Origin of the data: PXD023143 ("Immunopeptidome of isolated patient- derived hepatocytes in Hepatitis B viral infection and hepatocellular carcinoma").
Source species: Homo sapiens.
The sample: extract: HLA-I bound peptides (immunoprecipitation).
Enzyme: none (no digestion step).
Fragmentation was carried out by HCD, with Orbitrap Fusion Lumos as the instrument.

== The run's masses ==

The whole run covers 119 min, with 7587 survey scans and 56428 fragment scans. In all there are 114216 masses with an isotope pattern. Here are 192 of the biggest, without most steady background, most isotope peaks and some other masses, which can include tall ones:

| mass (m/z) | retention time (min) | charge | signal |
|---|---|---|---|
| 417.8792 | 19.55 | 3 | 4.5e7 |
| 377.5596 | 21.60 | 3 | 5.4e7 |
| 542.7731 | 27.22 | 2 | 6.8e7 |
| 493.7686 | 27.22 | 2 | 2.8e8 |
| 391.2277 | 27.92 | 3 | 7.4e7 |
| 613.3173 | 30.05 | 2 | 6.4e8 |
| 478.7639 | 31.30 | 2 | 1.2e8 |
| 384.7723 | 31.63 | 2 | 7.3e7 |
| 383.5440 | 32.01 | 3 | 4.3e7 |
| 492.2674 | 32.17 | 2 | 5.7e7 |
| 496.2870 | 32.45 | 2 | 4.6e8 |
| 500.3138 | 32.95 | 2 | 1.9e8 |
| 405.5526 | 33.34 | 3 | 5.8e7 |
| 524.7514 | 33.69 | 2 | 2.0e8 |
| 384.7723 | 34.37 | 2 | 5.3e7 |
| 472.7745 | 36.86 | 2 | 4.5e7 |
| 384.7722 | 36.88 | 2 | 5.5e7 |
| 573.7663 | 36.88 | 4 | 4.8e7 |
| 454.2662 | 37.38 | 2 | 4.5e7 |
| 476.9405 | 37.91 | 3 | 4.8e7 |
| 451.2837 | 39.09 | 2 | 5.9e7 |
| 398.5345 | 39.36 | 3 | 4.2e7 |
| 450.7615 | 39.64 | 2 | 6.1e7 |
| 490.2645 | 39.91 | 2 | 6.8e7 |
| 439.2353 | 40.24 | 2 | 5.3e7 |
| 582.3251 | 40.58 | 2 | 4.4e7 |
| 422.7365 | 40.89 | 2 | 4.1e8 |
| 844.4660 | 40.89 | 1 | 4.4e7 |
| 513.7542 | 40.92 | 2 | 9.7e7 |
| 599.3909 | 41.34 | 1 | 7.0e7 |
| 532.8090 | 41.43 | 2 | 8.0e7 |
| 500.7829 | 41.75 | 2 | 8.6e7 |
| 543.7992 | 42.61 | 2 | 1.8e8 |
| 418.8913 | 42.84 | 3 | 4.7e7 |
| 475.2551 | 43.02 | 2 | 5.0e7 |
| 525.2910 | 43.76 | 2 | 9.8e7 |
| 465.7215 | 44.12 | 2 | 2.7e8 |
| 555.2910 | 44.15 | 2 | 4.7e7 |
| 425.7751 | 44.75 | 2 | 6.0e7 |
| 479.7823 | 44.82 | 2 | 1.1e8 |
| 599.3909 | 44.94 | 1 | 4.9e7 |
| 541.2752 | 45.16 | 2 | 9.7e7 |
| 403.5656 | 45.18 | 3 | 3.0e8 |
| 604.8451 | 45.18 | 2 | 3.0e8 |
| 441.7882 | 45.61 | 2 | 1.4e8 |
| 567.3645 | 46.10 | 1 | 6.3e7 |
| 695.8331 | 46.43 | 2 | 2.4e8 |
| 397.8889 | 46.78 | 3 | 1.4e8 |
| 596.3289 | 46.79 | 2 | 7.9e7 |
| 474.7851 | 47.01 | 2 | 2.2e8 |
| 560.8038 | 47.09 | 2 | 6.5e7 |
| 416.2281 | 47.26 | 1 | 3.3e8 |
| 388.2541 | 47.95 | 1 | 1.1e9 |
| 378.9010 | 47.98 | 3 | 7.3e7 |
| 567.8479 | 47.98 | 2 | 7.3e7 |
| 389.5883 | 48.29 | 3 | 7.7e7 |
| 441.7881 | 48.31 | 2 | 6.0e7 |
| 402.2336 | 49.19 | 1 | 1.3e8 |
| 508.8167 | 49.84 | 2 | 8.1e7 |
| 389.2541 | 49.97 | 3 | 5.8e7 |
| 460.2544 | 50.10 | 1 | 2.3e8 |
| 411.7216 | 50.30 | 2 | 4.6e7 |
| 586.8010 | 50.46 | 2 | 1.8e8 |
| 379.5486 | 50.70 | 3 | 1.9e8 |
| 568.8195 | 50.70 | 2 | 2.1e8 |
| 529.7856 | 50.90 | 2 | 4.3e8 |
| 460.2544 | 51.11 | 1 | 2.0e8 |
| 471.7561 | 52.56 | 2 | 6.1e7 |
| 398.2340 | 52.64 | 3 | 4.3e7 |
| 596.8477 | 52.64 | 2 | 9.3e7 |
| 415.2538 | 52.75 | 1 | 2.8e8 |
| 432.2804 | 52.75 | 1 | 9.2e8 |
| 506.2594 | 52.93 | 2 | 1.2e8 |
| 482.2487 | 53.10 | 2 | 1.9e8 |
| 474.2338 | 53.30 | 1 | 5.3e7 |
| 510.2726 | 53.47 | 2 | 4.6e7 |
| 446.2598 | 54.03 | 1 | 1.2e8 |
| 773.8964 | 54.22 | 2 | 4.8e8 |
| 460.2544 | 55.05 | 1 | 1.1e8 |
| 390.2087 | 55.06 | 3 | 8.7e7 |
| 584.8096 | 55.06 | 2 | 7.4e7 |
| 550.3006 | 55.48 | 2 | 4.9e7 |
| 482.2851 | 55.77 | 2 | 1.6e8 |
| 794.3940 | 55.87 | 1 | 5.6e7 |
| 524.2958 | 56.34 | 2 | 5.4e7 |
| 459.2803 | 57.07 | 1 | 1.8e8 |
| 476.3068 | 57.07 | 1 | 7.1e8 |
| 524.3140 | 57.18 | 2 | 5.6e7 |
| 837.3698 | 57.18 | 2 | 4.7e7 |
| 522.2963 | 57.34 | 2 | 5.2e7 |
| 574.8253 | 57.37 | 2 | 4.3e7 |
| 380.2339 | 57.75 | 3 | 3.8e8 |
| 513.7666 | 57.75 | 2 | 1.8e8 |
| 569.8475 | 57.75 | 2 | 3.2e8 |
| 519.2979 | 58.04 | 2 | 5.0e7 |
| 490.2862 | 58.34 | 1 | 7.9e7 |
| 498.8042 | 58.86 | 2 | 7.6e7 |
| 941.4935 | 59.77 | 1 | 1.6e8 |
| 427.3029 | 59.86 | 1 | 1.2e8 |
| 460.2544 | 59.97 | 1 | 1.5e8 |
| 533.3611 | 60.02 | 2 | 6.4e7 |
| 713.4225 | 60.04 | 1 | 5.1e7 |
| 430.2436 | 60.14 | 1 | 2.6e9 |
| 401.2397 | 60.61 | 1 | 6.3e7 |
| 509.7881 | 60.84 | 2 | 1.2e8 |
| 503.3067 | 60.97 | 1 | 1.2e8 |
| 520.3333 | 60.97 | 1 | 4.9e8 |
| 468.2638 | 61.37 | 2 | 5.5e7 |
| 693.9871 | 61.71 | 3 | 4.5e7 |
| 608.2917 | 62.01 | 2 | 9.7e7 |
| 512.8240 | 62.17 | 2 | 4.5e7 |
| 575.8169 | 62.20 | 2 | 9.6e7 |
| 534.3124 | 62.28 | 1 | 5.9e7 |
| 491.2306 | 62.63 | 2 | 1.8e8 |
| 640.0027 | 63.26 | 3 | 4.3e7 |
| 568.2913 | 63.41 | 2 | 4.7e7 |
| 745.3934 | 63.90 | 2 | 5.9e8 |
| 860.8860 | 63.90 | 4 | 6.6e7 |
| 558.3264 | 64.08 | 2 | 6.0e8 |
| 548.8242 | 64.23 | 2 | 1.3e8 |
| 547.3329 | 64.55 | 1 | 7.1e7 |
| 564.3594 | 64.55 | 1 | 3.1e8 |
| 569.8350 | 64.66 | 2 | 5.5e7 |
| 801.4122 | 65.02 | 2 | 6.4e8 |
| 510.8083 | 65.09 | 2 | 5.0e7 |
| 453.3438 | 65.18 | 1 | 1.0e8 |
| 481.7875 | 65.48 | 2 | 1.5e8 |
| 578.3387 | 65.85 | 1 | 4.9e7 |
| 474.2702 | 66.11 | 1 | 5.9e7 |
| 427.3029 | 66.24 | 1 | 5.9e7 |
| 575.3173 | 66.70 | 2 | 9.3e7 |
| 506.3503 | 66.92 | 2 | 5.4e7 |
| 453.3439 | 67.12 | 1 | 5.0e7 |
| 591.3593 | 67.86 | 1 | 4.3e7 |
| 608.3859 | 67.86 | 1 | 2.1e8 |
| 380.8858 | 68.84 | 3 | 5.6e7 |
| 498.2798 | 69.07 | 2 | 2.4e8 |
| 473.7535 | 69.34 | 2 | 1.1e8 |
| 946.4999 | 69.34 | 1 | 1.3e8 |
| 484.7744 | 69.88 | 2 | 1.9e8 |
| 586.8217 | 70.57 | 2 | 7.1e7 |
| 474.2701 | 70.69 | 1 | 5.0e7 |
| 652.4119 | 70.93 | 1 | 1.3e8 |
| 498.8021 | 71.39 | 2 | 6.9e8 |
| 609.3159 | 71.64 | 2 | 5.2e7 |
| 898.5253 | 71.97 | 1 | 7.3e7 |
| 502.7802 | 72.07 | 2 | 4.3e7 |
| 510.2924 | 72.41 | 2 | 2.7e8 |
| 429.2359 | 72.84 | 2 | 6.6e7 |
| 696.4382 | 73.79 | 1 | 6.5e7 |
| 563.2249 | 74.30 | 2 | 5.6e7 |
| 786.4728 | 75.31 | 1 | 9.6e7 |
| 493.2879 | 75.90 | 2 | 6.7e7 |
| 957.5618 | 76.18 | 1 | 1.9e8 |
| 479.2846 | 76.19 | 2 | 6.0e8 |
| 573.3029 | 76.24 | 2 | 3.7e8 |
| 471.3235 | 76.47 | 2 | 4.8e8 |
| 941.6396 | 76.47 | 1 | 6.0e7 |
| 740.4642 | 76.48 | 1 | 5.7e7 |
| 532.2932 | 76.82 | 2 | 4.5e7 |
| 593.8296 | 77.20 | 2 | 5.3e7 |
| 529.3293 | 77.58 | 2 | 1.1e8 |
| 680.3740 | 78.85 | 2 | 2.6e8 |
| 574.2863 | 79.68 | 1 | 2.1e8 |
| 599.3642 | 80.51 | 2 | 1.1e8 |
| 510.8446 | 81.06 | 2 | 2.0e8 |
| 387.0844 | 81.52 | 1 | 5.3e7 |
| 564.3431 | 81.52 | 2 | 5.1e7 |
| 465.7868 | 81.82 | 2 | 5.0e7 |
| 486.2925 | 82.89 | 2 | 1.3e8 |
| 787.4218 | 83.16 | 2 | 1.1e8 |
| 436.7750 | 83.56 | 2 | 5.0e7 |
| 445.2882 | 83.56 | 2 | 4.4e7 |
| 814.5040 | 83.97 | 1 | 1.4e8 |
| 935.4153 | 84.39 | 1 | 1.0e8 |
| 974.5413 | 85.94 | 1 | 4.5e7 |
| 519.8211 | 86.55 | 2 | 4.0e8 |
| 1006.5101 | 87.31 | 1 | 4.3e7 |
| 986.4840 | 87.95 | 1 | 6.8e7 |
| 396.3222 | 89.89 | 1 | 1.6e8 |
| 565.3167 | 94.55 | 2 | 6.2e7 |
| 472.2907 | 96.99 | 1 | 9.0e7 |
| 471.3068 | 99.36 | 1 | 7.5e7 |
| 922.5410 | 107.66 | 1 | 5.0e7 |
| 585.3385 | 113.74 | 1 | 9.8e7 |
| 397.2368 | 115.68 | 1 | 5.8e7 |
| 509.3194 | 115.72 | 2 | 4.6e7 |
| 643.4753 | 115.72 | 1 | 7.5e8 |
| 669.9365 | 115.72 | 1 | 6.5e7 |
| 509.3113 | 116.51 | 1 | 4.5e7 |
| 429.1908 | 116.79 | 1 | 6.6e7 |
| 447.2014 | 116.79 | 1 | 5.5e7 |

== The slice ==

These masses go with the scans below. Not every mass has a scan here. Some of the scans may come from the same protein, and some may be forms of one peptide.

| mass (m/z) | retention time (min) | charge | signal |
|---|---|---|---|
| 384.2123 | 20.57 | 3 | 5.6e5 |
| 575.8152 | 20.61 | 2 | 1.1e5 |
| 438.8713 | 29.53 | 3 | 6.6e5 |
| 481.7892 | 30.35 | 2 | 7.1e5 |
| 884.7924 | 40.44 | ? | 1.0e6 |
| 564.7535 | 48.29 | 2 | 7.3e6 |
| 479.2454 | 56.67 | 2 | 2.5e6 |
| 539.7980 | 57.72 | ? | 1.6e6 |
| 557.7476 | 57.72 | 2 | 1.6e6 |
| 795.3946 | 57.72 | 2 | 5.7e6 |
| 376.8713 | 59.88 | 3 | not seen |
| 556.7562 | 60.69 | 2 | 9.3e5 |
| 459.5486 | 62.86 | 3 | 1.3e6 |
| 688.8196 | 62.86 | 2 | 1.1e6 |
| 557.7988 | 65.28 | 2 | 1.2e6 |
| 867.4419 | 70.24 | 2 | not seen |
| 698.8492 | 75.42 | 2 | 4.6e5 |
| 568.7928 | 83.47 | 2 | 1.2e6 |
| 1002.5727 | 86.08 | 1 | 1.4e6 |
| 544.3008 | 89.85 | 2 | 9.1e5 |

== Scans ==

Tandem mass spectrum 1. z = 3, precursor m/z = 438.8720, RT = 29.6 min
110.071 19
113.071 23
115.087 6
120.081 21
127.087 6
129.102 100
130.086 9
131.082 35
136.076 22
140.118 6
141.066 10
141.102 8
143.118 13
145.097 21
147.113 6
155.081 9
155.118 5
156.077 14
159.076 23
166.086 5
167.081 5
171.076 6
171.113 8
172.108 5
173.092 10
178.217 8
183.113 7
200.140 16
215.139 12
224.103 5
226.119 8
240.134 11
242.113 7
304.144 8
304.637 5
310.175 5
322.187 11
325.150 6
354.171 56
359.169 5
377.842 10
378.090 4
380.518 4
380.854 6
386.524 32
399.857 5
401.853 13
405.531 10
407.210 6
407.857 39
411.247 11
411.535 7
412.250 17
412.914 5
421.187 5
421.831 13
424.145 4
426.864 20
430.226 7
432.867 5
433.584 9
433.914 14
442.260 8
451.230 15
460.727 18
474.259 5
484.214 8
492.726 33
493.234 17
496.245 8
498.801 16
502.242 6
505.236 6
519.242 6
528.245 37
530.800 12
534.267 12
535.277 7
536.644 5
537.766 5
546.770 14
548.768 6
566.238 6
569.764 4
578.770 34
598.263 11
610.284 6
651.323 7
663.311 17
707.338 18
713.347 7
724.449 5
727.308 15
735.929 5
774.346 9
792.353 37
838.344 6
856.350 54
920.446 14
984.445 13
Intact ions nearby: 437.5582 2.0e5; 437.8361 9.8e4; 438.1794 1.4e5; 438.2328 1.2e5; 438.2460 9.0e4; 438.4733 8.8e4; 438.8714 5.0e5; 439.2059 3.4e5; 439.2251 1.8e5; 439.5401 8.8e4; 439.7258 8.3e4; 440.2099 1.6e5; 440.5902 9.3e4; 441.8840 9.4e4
ID: GTTAKEEM[Oxidation]ERF (99%)
Protein: Succinate dehydrogenase cytochrome b560 subunit, mitochondrial (SDHC, Q99643)
Fragment annotation: immonium F at 120.081, a2 at 131.082, b2-H2O at 141.066, b2 at 159.076, y1 at 166.086, y3++ at 226.119, b3-H2O at 242.113, y2 at 322.187, int TAKE at 430.226, precursor-H2O+++ at 432.867, y3 at 451.230, y7-CH4SO++ at 460.727, y7-NH3++ at 484.214, y7++ at 492.726, y8-CH4SO++ at 496.245, y8-H2O++ at 519.242, y8++ at 528.245, y4-CH4SO at 534.267, y9-CH4SO++ at 546.770, y9-H2O++ at 569.764, y9++ at 578.770, y4 at 598.263, y5-CH4SO at 663.311, y5 at 727.308, y6-CH4SO at 792.353, y6-H2O at 838.344, y6 at 856.350, y7-CH4SO at 920.446, y7 at 984.445

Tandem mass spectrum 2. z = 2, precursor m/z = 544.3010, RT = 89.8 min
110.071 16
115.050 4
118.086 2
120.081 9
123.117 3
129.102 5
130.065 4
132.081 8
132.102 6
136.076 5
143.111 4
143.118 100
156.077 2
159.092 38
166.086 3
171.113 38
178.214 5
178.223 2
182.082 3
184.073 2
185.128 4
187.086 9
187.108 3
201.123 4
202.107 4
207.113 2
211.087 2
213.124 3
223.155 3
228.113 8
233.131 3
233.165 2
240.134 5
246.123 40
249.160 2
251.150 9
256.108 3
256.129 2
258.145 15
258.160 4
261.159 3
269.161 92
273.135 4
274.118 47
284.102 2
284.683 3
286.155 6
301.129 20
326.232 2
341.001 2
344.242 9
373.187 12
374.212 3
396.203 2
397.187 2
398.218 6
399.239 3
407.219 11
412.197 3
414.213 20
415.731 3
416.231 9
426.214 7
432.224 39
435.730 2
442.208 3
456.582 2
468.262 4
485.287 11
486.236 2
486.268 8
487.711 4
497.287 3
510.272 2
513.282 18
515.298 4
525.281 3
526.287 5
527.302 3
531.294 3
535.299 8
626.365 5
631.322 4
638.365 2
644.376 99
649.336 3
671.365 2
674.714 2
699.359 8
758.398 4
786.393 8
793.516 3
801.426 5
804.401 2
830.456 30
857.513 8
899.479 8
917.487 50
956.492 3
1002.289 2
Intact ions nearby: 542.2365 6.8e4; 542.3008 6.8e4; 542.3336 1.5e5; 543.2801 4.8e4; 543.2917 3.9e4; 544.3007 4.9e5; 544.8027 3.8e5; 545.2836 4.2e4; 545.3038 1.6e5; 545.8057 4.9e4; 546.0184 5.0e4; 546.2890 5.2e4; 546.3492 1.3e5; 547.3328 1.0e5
ID: GLSWVLYHL (99%)
Protein: Cytochrome P450 4F11 (CYP4F11, Q9HBI6) (or a close relative)
Fragment annotation: immonium H at 110.071, y1 at 132.102, immonium Y at 136.076, a2 at 143.118, immonium W at 159.092, b2 at 171.113, int LS at 201.123, b3-H2O at 240.134, int SW-CO at 246.123, y2-H2O at 251.150, int SW-H2O at 256.108, b3 at 258.145, int WV-CO at 258.160, y2 at 269.161, int YH-CO at 273.135, int SW at 274.118, int WV at 286.155, int YH at 301.129, int SWV at 373.187, int WVL at 399.239, y3-H2O at 414.213, y6++ at 415.731, b4-H2O at 426.214, y3 at 432.224, int LSWV at 486.268, int VLYH at 513.282, b5-H2O at 525.281, precursor-H2O++ at 535.299, b6-H2O at 638.365, y5 at 644.376, b7-H2O at 801.426, y6 at 830.456, y7-H2O at 899.479, y7 at 917.487, b8 at 956.492

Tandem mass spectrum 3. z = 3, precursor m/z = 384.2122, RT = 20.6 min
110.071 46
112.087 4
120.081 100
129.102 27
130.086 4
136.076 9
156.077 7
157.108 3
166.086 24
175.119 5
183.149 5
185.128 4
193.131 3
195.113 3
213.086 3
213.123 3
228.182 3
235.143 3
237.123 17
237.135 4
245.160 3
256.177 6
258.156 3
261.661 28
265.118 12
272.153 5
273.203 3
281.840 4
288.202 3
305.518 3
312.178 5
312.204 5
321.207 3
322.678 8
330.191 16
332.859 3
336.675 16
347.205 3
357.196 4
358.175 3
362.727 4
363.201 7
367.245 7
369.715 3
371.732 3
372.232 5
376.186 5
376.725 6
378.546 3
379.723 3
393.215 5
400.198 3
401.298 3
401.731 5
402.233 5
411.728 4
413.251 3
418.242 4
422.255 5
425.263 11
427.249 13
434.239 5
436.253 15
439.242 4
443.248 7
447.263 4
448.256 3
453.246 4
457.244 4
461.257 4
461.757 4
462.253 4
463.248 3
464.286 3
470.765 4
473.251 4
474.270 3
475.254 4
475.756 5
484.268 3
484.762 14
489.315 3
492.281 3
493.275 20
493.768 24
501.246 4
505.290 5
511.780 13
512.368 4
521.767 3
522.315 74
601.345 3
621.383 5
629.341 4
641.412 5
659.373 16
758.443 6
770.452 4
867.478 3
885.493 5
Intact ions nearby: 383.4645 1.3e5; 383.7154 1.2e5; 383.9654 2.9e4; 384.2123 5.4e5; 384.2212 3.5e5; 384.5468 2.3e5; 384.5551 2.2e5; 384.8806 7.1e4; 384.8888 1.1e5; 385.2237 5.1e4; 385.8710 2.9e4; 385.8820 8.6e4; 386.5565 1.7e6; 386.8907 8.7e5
ID: RVKKEETNF (99%)
Protein: Zinc finger protein 445 (ZNF445, P59923)
Fragment annotation: immonium R-NH3 at 112.087, b2-NH3++ at 120.081, y1 at 166.086, a2 at 228.182, b2 at 256.177, b5-H2O++ at 312.204, b5++ at 321.207, b3-NH3 at 367.245, b6-H2O++ at 376.725, b7-H2O++ at 427.249, b7++ at 436.253, b8-H2O++ at 484.268, b8-NH3++ at 484.762, b8++ at 493.275, b4 at 512.368, b5 at 641.412, b6 at 770.452
Probable second peptide in the scan: KTYVHPIRH/3 at m/z 384.22, with y1 at 156.077, y2 at 312.178, b3 at 393.215, y3 at 425.263, b4 at 492.281, y4 at 522.315, b5 at 629.341, y5 at 659.373, y6 at 758.443

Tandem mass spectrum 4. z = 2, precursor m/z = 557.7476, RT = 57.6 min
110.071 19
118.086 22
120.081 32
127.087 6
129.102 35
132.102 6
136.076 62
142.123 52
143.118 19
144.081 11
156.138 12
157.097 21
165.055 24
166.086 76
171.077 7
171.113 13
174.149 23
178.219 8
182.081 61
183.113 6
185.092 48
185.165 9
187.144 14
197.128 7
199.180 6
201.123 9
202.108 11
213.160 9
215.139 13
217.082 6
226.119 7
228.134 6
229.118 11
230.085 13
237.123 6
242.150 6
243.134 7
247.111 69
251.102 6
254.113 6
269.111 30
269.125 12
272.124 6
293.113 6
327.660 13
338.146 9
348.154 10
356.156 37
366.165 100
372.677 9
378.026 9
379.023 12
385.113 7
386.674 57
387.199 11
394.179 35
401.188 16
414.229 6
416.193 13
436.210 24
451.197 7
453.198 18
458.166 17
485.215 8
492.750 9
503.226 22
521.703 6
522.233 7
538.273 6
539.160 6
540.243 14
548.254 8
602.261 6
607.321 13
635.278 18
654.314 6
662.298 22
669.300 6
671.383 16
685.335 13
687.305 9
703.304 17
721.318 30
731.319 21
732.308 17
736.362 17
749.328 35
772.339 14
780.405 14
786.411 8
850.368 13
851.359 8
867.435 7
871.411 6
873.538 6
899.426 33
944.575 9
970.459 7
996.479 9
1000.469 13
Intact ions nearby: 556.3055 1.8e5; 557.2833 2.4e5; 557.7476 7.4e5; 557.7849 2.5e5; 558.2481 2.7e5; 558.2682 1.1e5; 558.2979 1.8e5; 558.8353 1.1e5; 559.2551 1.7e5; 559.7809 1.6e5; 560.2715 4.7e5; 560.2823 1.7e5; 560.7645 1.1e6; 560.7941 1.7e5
ID: VM[Oxidation]FPGNSPSY (99%)
Protein: Serine/threonine-protein phosphatase 4 regulatory subunit 2 (PPP4R2, Q9NY27)
Fragment annotation: immonium F at 120.081, immonium Y at 136.076, y1 at 182.081, b2-CH4SO at 183.113, b2 at 247.111, y2-H2O at 251.102, int SPS-H2O at 254.113, y2 at 269.111, int PGN at 269.125, int SPS at 272.124, y3-H2O at 348.154, int PGNS at 356.156, y3 at 366.165, b3 at 394.179, int FPGN at 416.193, y4 at 453.198, int PGNSPS at 540.243, b5 at 548.254, b6 at 662.298, b7-CH4SO at 685.335, y7-H2O at 703.304, y7 at 721.318, b7-H2O at 731.319, b7-NH3 at 732.308, b7 at 749.328, y8-H2O at 850.368, y8-NH3 at 851.359

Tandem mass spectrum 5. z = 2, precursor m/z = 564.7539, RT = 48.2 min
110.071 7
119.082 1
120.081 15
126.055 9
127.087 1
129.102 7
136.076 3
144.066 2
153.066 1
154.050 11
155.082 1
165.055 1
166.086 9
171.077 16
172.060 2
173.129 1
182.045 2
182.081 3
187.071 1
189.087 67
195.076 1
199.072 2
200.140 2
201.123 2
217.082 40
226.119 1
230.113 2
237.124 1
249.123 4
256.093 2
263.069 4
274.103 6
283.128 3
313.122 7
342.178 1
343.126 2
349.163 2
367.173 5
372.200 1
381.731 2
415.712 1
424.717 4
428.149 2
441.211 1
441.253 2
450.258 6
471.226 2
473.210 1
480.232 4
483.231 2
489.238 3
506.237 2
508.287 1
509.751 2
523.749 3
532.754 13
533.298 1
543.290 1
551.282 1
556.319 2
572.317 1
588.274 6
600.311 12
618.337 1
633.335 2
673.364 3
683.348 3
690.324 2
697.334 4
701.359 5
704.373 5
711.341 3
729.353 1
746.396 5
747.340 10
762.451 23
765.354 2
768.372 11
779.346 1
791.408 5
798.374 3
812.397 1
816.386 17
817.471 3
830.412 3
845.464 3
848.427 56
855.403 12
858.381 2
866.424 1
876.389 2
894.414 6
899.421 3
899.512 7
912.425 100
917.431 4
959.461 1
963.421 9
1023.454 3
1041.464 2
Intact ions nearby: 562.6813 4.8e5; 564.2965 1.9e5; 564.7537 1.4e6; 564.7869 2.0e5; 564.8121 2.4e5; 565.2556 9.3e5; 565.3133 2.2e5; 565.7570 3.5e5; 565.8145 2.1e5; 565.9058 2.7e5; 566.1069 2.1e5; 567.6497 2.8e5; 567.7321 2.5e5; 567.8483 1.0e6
ID: SEGSARLDM[Oxidation]F (99%)
Protein: Cytochrome P450 4F11 (CYP4F11, Q9HBI6) (or a close relative)
Fragment annotation: immonium F at 120.081, y1 at 166.086, int EG at 187.071, a2 at 189.087, b2-H2O at 199.072, b2 at 217.082, y2-CH4SO at 249.123, b3-H2O at 256.093, int DM[Oxidation] at 263.069, b3 at 274.103, y2 at 313.122, b7-H2O++ at 342.178, b4-H2O at 343.126, int GSAR at 372.200, y3 at 428.149, b9-H2O++ at 473.210, precursor-CH4SO++ at 532.754, b6 at 588.274, y5-CH4SO at 633.335, a7 at 673.364, b7-H2O at 683.348, y5 at 697.334, b7 at 701.359, y6-CH4SO at 704.373, y6 at 768.372, y7-CH4SO at 791.408, b8-H2O at 798.374, b8 at 816.386, y8-CH4SO at 848.427, y7 at 855.403, y8-H2O at 894.414, b9-CH4SO at 899.421, y8 at 912.425, b9 at 963.421, y9-H2O at 1023.454, y9 at 1041.464

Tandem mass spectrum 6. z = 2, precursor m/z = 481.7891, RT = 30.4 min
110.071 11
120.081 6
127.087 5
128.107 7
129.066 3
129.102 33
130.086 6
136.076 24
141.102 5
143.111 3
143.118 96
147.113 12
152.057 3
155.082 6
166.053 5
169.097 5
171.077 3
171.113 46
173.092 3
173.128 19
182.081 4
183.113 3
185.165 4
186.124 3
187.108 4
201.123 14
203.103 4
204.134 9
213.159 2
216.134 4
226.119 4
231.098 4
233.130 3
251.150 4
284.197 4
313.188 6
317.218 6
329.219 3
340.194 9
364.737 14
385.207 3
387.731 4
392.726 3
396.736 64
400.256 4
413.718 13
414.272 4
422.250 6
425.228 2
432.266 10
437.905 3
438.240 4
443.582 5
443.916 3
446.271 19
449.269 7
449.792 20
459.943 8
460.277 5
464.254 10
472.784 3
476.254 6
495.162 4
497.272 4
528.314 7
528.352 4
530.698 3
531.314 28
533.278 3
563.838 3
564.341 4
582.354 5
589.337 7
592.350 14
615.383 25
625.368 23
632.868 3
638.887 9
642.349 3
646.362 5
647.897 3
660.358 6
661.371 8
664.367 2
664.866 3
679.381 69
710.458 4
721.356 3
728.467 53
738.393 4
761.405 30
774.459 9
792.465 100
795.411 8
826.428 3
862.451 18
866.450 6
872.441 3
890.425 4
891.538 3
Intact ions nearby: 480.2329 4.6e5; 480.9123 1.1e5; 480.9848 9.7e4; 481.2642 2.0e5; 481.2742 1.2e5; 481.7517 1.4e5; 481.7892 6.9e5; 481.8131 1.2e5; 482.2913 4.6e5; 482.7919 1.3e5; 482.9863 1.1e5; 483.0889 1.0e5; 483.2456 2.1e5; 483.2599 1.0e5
ID: AVLSKM[Oxidation]LGK (99%)
Protein: Transcription factor SOX-18 (SOX18, P35713)
Fragment annotation: y1-H2O at 129.102, y1-NH3 at 130.086, a2 at 143.118, y1 at 147.113, b2 at 171.113, int LS-CO at 173.128, int LS-H2O at 183.113, int VL-CO at 185.165, y2-H2O at 186.124, y2-NH3 at 187.108, int LS at 201.123, y2 at 204.134, int VL at 213.159, int SK at 216.134, b3 at 284.197, y3 at 317.218, int LSK at 329.219, y6++ at 340.194, y7-CH4SO++ at 364.737, y7-H2O++ at 387.731, y7++ at 396.736, y4-CH4SO at 400.256, y8-CH4SO++ at 414.272, y8++ at 446.271, precursor-CH4SO++ at 449.792, y4 at 464.254, precursor-H2O++ at 472.784, int LSKM[Oxidation] at 476.254, y5-CH4SO at 528.352, y5 at 592.350, y6-CH4SO at 615.383, b6 at 646.362, y6-H2O at 661.371, y6 at 679.381, y7-CH4SO at 728.467, y7-H2O at 774.459, y7 at 792.465, y8 at 891.538

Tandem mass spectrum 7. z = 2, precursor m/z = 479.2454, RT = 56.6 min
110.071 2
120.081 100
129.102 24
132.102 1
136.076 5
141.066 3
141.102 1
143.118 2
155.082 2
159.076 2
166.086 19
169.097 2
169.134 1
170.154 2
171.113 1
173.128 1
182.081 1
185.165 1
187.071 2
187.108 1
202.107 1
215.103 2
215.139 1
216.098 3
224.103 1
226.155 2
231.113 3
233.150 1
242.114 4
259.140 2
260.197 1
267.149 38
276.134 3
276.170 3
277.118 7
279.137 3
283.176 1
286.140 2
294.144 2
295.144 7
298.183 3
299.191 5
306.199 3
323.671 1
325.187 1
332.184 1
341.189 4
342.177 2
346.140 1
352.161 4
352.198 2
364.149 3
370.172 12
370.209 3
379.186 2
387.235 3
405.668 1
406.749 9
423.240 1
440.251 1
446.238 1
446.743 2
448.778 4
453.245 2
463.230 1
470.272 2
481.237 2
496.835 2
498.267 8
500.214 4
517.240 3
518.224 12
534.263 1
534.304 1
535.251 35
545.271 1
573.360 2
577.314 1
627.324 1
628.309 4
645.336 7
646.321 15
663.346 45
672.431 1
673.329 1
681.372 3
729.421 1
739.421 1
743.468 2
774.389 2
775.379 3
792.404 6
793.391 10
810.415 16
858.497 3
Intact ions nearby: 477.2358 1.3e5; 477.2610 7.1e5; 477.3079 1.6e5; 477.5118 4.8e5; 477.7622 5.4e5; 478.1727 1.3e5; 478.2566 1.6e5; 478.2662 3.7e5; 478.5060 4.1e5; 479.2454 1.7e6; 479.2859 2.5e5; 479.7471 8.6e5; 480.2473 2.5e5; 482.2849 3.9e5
ID: FFKPGSQF (99%)
Protein: Serine beta-lactamase-like protein LACTB, mitochondrial (LACTB, P83111)
Fragment annotation: immonium F at 120.081, int PG at 155.082, y1 at 166.086, int SQ at 216.098, int PGS-H2O at 224.103, int KP at 226.155, int PGS at 242.114, a2 at 267.149, y2-H2O at 276.134, int FK at 276.170, y2-NH3 at 277.118, int KPG at 283.176, y2 at 294.144, b2 at 295.144, b6-H2O++ at 323.671, y3-NH3 at 364.149, int PGSQ at 370.172, int KPGS at 370.209, b3 at 423.240, y5-H2O at 517.240, y5-NH3 at 518.224, y5 at 535.251, b5 at 577.314, y6-H2O at 645.336, y6-NH3 at 646.321, y6 at 663.346, b7-H2O at 774.389, b7-NH3 at 775.379, b7 at 792.404, y7-NH3 at 793.391, y7 at 810.415

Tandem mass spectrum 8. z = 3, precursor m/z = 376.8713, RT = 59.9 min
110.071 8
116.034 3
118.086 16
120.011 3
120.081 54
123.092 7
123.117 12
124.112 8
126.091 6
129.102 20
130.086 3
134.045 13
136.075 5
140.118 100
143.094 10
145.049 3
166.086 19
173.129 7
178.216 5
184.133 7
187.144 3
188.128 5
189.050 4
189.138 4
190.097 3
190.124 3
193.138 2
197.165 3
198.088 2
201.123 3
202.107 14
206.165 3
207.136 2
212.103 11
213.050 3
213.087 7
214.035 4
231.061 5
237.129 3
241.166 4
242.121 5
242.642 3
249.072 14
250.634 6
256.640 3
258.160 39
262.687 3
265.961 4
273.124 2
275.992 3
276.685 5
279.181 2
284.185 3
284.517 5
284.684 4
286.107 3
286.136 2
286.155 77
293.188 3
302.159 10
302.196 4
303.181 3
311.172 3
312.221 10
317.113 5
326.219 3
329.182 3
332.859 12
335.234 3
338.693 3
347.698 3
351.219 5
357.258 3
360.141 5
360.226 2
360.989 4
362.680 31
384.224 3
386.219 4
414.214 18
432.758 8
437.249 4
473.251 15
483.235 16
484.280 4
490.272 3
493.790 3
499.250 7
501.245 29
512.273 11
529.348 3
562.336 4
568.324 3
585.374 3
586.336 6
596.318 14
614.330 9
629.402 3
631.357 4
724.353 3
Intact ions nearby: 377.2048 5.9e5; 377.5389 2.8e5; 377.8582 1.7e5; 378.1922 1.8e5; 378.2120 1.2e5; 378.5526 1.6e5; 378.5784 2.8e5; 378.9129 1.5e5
ID: no confident match

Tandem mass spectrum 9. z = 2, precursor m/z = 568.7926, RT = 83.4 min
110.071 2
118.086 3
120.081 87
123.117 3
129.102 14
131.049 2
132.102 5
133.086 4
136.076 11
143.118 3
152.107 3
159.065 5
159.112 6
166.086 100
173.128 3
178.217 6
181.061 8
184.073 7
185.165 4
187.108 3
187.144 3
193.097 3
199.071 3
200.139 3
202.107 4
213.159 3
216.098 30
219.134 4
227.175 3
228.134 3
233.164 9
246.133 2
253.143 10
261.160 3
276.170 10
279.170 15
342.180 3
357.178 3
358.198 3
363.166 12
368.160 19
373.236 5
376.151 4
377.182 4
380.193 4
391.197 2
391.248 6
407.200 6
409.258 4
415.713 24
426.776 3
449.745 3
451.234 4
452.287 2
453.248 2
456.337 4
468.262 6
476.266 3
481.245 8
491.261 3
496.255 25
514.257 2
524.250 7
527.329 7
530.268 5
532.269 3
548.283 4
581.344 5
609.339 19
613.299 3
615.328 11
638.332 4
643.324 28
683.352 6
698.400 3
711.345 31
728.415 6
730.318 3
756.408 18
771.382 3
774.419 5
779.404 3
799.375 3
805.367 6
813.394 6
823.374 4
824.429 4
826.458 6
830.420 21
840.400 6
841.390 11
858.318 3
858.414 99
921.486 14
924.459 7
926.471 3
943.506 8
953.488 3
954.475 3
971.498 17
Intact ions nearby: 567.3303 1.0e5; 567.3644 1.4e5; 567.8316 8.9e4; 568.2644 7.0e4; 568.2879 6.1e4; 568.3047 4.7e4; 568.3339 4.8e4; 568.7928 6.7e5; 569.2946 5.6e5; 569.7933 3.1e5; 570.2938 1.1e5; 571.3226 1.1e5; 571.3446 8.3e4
ID: SQFKGYFIF (99%)
Protein: Serine/threonine-protein phosphatase 4 regulatory subunit 2 (PPP4R2, Q9NY27)
Fragment annotation: immonium F at 120.081, immonium Y at 136.076, y1 at 166.086, b2-NH3 at 199.071, b2 at 216.098, b4++ at 246.133, y2-H2O at 261.160, int FK at 276.170, y2 at 279.170, b3 at 363.166, int GYF at 368.160, int GYFI at 481.245, b4 at 491.261, int FKGY at 496.255, b5-H2O at 530.268, b5 at 548.283, a6 at 683.352, b6 at 711.345, y6 at 774.419, a7 at 830.420, b7-H2O at 840.400, b7-NH3 at 841.390, b7 at 858.414, y7 at 921.486, a8 at 943.506, b8-H2O at 953.488, b8-NH3 at 954.475, b8 at 971.498

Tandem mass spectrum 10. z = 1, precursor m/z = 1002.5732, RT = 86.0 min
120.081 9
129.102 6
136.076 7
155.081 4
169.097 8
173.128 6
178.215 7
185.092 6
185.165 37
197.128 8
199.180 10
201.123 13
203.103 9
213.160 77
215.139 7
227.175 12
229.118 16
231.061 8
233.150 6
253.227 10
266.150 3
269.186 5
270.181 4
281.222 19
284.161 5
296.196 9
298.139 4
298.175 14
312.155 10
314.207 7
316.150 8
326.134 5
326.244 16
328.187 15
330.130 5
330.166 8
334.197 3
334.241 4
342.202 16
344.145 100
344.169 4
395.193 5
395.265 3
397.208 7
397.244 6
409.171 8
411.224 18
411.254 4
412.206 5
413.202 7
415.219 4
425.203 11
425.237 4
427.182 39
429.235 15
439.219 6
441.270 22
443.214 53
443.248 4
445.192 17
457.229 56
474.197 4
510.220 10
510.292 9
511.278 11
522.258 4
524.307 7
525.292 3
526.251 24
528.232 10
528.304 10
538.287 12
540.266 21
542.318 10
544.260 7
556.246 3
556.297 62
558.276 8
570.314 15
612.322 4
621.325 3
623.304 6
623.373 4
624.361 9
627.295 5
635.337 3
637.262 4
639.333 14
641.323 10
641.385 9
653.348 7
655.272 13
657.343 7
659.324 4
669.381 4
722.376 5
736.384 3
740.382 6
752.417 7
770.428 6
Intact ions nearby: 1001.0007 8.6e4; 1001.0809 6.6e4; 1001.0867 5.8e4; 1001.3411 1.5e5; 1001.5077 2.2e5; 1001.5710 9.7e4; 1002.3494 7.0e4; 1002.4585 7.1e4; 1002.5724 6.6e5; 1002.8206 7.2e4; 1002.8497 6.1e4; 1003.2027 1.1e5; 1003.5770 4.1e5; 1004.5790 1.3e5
ID: VLIDDLTTL (70%) / TIDDIVLTI (30%)
The evidence is split between these peptides.
Protein: 5-taurinomethyluridine-[tRNA] synthase subunit MTO1, mitochondrial (MTO1, Q9Y2Z2), if the peptide is right
Fragment annotation, assuming the first: a2 at 185.165, b2 at 213.160, y2-H2O at 215.139, y2 at 233.150, int DLT-H2O at 312.155, b3 at 326.244, int DLT at 330.166, y3 at 334.197, int LID at 342.202, int IDD at 344.145, b4 at 441.270, int DDLT at 445.192, int LIDD at 457.229, a5 at 528.304, b5-H2O at 538.287, b5 at 556.297, a6 at 641.385, y6-H2O at 659.324, b6 at 669.381, b7-H2O at 752.417, b7 at 770.428

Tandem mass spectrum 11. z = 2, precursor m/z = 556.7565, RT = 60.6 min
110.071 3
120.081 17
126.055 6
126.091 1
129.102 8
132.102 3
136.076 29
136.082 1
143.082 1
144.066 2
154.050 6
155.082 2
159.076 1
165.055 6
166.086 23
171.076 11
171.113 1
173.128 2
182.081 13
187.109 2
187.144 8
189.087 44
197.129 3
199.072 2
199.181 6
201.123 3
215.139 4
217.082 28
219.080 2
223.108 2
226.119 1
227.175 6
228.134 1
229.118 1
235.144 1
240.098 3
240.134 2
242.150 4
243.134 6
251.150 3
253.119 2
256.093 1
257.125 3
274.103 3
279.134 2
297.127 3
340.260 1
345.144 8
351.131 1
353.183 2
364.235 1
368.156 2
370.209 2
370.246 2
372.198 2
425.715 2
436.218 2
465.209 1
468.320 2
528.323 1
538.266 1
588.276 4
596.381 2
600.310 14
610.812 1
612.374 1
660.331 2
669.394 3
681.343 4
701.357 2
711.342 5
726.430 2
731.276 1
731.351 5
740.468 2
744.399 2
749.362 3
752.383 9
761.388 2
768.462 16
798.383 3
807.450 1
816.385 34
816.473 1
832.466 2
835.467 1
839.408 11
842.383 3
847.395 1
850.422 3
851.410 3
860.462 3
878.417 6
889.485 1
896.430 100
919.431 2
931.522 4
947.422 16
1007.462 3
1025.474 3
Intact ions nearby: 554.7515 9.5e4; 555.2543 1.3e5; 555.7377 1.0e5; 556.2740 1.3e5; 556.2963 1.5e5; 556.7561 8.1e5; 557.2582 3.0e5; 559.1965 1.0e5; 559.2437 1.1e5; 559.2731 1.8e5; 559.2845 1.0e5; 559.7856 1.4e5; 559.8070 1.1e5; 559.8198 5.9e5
Compared with scan 5, this peptide measures about 15.99 Da lighter. Shared peaks include scan 5's b2, b3, b6, b7, b8 and y1. Shifted by that mass: that scan's b9 to 947.422, y2 to 297.127, y5 to 681.343, y6 to 752.383, y7 to 839.408.
ID: SEGSARLDMF (99%)
Protein: Cytochrome P450 4F11 (CYP4F11, Q9HBI6) (or a close relative)
Fragment annotation: immonium F at 120.081, int SA at 159.076, y1 at 166.086, a2 at 189.087, b2-H2O at 199.072, int LD-CO at 201.123, b2 at 217.082, int LD at 229.118, b3-H2O at 256.093, b3 at 274.103, y2 at 297.127, int GSAR at 372.198, b9-H2O++ at 465.209, b6 at 588.276, y5 at 681.343, b7 at 701.357, y6 at 752.383, b8 at 816.385, y7 at 839.408, y8-H2O at 878.417, y8 at 896.430, a9 at 919.431, b9 at 947.422, y9-H2O at 1007.462, y9 at 1025.474

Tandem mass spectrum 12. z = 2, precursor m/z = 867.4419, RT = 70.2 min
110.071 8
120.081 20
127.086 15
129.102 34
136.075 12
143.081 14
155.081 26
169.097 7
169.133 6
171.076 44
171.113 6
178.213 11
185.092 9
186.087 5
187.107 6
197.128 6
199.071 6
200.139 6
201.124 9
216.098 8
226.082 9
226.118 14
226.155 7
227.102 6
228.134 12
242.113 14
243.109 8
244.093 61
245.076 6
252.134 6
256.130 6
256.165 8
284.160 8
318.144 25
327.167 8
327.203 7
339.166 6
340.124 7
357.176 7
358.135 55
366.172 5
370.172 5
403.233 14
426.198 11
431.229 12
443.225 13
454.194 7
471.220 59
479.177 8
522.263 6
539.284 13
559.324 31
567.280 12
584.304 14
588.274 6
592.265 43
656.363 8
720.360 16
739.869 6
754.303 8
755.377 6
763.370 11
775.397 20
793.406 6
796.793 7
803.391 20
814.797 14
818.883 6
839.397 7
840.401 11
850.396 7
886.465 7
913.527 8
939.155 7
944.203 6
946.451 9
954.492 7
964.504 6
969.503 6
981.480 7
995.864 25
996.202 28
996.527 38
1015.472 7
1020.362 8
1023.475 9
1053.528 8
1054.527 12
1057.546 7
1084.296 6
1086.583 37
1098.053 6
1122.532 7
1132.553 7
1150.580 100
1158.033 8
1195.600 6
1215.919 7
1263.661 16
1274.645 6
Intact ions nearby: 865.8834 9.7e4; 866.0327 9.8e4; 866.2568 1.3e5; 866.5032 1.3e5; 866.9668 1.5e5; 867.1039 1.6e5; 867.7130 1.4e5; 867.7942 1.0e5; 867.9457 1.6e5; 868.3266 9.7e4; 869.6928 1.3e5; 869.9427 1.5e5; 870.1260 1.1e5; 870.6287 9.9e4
ID: NENLLPGYLKPETM[Oxidation]V (99%)
Protein: Serine beta-lactamase-like protein LACTB, mitochondrial (LACTB, P83111)
Fragment annotation: immonium Y at 136.075, y2-CH4SO at 201.124, a2 at 216.098, b2-H2O at 226.082, b2 at 244.093, int PGY at 318.144, int ENL-H2O at 339.166, b3-H2O at 340.124, int ENL at 357.176, b3 at 358.135, y3 at 366.172, int LPGY at 431.229, a4 at 443.225, b4-NH3 at 454.194, b4 at 471.220, int PGYLK at 559.324, b5-NH3 at 567.280, b5 at 584.304, y5 at 592.265, y6-CH4SO at 656.363, y6 at 720.360, y9 at 1053.528, y10-CH4SO at 1086.583, y10 at 1150.580, y11 at 1263.661

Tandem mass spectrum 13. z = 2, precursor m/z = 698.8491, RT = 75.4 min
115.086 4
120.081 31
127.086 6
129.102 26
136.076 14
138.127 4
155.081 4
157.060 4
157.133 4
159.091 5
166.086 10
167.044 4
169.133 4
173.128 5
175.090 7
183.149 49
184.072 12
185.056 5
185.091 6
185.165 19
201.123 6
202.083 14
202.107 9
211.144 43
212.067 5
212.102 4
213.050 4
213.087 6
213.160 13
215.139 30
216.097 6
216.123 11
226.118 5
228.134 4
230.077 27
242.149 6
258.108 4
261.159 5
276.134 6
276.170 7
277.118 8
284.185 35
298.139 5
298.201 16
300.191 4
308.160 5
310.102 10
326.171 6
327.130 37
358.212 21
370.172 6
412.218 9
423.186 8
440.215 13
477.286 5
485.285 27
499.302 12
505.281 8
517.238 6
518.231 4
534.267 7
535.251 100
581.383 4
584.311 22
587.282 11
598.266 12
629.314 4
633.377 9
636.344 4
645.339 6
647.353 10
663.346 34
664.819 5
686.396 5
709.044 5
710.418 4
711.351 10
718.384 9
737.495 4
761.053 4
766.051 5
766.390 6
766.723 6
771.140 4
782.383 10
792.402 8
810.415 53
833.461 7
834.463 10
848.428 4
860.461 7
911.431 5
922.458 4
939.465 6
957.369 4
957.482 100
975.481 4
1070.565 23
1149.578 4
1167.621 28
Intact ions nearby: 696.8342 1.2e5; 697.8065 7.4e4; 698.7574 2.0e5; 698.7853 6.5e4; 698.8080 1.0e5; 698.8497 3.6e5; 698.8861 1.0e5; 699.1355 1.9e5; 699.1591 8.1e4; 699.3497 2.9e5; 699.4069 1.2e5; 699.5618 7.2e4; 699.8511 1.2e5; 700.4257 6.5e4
Relative to scan 7, this peptide measures about 439.21 Da heavier. Shared peaks include that scan's y1, y5, y6 and y7.
ID: NDPLFFKPGSQF (99%)
Protein: Serine beta-lactamase-like protein LACTB, mitochondrial (LACTB, P83111)
Fragment annotation: immonium F at 120.081, int PG-CO at 127.086, int PG at 155.081, y1 at 166.086, int PL-CO at 183.149, int DP-CO at 185.091, a2 at 202.083, int PL at 211.144, b2-H2O at 212.067, b2-NH3 at 213.050, int DP at 213.087, int SQ at 216.097, b2 at 230.077, int LF at 261.159, y2-H2O at 276.134, int FK at 276.170, y2-NH3 at 277.118, b3-NH3 at 310.102, int DPL at 326.171, b3 at 327.130, int PLF at 358.212, int PGSQ at 370.172, a4 at 412.218, b4-NH3 at 423.186, b4 at 440.215, int PLFF at 505.281, y5-H2O at 517.238, y5 at 535.251, y10++ at 584.311, b5 at 587.282, int PLFFK at 633.377, y6-H2O at 645.339, y6 at 663.346, y7-H2O at 792.402, y7 at 810.415, y8-H2O at 939.465, y8 at 957.482, y9 at 1070.565, y10 at 1167.621

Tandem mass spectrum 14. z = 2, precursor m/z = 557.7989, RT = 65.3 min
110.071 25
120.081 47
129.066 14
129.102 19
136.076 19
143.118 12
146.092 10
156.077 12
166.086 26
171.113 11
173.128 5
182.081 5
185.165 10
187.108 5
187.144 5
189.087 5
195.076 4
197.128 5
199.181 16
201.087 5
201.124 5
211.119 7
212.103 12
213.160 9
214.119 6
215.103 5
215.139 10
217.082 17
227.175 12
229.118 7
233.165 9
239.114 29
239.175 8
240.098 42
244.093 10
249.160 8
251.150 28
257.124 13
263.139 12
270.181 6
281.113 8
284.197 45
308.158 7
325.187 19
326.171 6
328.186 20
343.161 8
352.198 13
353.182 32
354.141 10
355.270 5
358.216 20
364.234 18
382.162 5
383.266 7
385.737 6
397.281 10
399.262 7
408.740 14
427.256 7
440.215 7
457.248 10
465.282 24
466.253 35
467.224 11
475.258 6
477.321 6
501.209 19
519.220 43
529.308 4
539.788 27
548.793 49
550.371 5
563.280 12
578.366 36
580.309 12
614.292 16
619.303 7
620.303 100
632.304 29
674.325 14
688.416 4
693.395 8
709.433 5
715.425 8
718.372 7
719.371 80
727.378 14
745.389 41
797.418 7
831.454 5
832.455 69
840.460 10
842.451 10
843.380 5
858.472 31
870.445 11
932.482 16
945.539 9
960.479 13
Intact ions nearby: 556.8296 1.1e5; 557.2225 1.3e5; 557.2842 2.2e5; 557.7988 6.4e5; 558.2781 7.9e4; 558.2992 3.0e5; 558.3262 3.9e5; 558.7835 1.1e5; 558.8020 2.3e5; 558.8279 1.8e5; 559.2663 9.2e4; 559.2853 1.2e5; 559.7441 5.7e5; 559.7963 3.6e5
ID: QQILLHTDF (99%)
Protein: Cytochrome P450 4F11 (CYP4F11, Q9HBI6)
Fragment annotation: immonium H at 110.071, immonium F at 120.081, y1 at 166.086, int TD-CO at 189.087, int IL-CO at 199.181, int TD at 217.082, int IL at 227.175, b2-H2O at 239.114, b2-NH3 at 240.098, int LH at 251.150, b2 at 257.124, y2 at 281.113, b3-H2O at 352.198, b3-NH3 at 353.182, int HTD at 354.141, b6-H2O++ at 358.216, int LLH at 364.234, y3 at 382.162, b7-H2O++ at 408.740, b4-H2O at 465.282, b8-H2O++ at 466.253, int LHTD at 467.224, b8++ at 475.258, int ILLH at 477.321, y4-H2O at 501.209, y4 at 519.220, precursor-H2O++ at 548.793, b5-H2O at 578.366, y5-H2O at 614.292, y5 at 632.304, b6-H2O at 715.425, y6-H2O at 727.378, y6 at 745.389, y7-H2O at 840.460, y7 at 858.472, b8-NH3 at 932.482

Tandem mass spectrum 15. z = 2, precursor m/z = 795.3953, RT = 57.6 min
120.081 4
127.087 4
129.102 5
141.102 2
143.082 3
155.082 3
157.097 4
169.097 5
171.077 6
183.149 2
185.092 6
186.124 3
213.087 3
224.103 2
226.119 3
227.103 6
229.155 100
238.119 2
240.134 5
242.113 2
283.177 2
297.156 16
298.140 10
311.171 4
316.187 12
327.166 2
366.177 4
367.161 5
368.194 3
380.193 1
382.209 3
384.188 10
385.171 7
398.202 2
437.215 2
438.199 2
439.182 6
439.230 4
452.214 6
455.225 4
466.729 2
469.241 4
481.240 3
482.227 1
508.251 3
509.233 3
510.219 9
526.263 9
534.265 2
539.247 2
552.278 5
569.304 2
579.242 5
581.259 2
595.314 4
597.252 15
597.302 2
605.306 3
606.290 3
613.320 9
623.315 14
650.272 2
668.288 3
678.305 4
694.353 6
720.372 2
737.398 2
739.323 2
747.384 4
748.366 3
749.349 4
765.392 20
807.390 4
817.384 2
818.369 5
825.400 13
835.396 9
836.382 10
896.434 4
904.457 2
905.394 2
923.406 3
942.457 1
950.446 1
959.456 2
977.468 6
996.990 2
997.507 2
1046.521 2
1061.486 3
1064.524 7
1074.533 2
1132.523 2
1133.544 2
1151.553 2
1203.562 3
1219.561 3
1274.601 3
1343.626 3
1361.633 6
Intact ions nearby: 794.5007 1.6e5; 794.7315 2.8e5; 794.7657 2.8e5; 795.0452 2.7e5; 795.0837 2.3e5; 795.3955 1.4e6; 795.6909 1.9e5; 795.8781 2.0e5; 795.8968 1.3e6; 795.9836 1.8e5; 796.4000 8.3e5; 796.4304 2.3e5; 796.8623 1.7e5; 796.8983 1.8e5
ID: AAPAQSPAAPDPEASPL (99%)
Protein: Serine beta-lactamase-like protein LACTB, mitochondrial (LACTB, P83111)
Fragment annotation: int AP-CO at 141.102, b2 at 143.082, int SP-CO at 157.097, int AP at 169.097, int SP at 185.092, int PD at 213.087, int PE at 227.103, y2 at 229.155, b3 at 240.134, a4 at 283.177, int PAQ at 297.156, int PEA at 298.140, b4 at 311.171, y3 at 316.187, int SPAA at 327.166, int APAQ at 368.194, int PAQS at 384.188, int PEAS at 385.171, int PDPE at 439.182, b5 at 439.230, int PAAPD at 452.214, int PAQSP at 481.240, int PEASP at 482.227, b6-H2O at 508.251, b6-NH3 at 509.233, int PDPEA at 510.219, b6 at 526.263, int PAQSPA at 552.278, y6-H2O at 595.314, int PDPEAS at 597.252, b7-H2O at 605.306, b7-NH3 at 606.290, y6 at 613.320, b7 at 623.315, b8 at 694.353, a9 at 737.398, b9-H2O at 747.384, b9-NH3 at 748.366, b9 at 765.392, y8-H2O at 807.390, y8 at 825.400, y9 at 896.434, b11-H2O at 959.456, b11 at 977.468, y11-H2O at 1046.521, y11 at 1064.524, y12-H2O at 1133.544, y12 at 1151.553, b13 at 1203.562, b14 at 1274.601, b15-H2O at 1343.626, b15 at 1361.633

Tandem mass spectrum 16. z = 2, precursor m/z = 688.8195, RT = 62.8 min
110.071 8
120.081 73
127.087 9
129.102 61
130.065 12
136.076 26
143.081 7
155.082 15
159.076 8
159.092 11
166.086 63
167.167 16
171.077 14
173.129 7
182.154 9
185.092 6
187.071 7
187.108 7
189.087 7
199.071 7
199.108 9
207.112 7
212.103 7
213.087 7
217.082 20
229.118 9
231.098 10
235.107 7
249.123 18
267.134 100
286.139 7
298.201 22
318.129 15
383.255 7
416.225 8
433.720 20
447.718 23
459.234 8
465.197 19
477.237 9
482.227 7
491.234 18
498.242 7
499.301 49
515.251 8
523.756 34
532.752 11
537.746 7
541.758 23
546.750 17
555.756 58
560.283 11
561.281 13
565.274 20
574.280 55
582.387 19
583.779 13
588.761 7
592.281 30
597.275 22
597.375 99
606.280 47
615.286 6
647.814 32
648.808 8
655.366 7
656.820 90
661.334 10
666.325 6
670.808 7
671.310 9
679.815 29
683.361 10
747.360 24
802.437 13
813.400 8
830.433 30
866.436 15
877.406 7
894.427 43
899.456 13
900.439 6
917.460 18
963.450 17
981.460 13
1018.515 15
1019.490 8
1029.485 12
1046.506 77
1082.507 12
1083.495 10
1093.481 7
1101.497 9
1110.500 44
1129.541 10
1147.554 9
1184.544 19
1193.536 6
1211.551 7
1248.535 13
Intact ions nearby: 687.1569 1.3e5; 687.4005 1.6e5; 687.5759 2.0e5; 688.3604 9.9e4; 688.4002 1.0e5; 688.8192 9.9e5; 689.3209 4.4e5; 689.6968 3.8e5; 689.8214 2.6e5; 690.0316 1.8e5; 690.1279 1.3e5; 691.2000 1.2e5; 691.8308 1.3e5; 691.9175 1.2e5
ID: KM[Oxidation]REWFSETF (99%)
Protein: Apolipoprotein C-I (APOC1, P02654)
Fragment annotation: immonium F at 120.081, immonium W at 159.092, y1 at 166.086, y2-H2O at 249.123, y2 at 267.134, int SET at 318.129, b6++ at 447.718, y4-H2O at 465.197, b7-H2O++ at 482.227, b7++ at 491.234, b8-H2O++ at 546.750, b8++ at 555.756, b4 at 561.281, b9-H2O++ at 597.275, b9++ at 606.280, precursor-CH4SO++ at 656.820, precursor-H2O++ at 679.815, b5-CH4SO at 683.361, b5 at 747.360, b6-CH4SO at 830.433, a6 at 866.436, b6-NH3 at 877.406, b6 at 894.427, b7-CH4SO at 917.460, b7-H2O at 963.450, b7 at 981.460, b8-CH4SO at 1046.506, a8 at 1082.507, y8-H2O at 1083.495, b8-NH3 at 1093.481, y8 at 1101.497, b8 at 1110.500, b9-CH4SO at 1147.554, y9-CH4SO at 1184.544, b9-H2O at 1193.536, b9 at 1211.551, y9 at 1248.535

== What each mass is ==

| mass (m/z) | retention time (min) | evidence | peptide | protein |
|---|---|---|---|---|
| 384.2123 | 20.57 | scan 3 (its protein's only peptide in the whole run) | RVKKEETNF | ZNF445 (rests on one peptide) |
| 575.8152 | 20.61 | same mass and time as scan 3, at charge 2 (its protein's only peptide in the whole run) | RVKKEETNF | ZNF445 (rests on one peptide) |
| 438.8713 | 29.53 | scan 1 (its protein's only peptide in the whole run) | GTTAKEEM[Oxidation]ERF | SDHC (rests on one peptide) |
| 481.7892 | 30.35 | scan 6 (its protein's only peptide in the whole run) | AVLSKM[Oxidation]LGK | SOX18 (rests on one peptide) |
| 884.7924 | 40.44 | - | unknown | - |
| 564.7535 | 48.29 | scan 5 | SEGSARLDM[Oxidation]F | CYP4F11 (or a close relative) |
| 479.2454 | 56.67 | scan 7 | FFKPGSQF | LACTB |
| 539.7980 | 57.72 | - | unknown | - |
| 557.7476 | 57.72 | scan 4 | VM[Oxidation]FPGNSPSY | PPP4R2 |
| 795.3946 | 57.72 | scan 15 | AAPAQSPAAPDPEASPL | LACTB |
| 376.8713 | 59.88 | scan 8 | unknown | - |
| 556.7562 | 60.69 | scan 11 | SEGSARLDMF | CYP4F11 (or a close relative) |
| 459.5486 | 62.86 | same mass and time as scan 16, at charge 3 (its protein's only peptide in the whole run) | KM[Oxidation]REWFSETF | APOC1 (rests on one peptide) |
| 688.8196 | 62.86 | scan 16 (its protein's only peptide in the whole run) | KM[Oxidation]REWFSETF | APOC1 (rests on one peptide) |
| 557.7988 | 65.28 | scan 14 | QQILLHTDF | CYP4F11 |
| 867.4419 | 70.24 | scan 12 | NENLLPGYLKPETM[Oxidation]V | LACTB |
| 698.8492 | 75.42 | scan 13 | NDPLFFKPGSQF | LACTB |
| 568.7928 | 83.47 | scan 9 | SQFKGYFIF | PPP4R2 |
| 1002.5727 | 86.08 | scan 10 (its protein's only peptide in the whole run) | VLIDDLTTL (uncertain) | MTO1, if the peptide is right (rests on one peptide) |
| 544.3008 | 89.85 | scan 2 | GLSWVLYHL | CYP4F11 (or a close relative) |

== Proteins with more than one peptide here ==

- Scans 2, 5, 11 and 14: 3 peptides of Cytochrome P450 4F11 (CYP4F11, Q9HBI6). These scans cover residues 183-192, 237-245 and 336-344 of its 524 residues. 2 of the peptides could also come from a close relative.
- Scans 4 and 9: 2 peptides of Serine/threonine-protein phosphatase 4 regulatory subunit 2 (PPP4R2, Q9NY27). These scans cover residues 43-51 and 153-162 of its 417 residues.
- Scans 7, 12, 13 and 15: 4 peptides of Serine beta-lactamase-like protein LACTB, mitochondrial (LACTB, P83111). These scans cover residues 63-79, 310-321 and 427-441 of its 547 residues.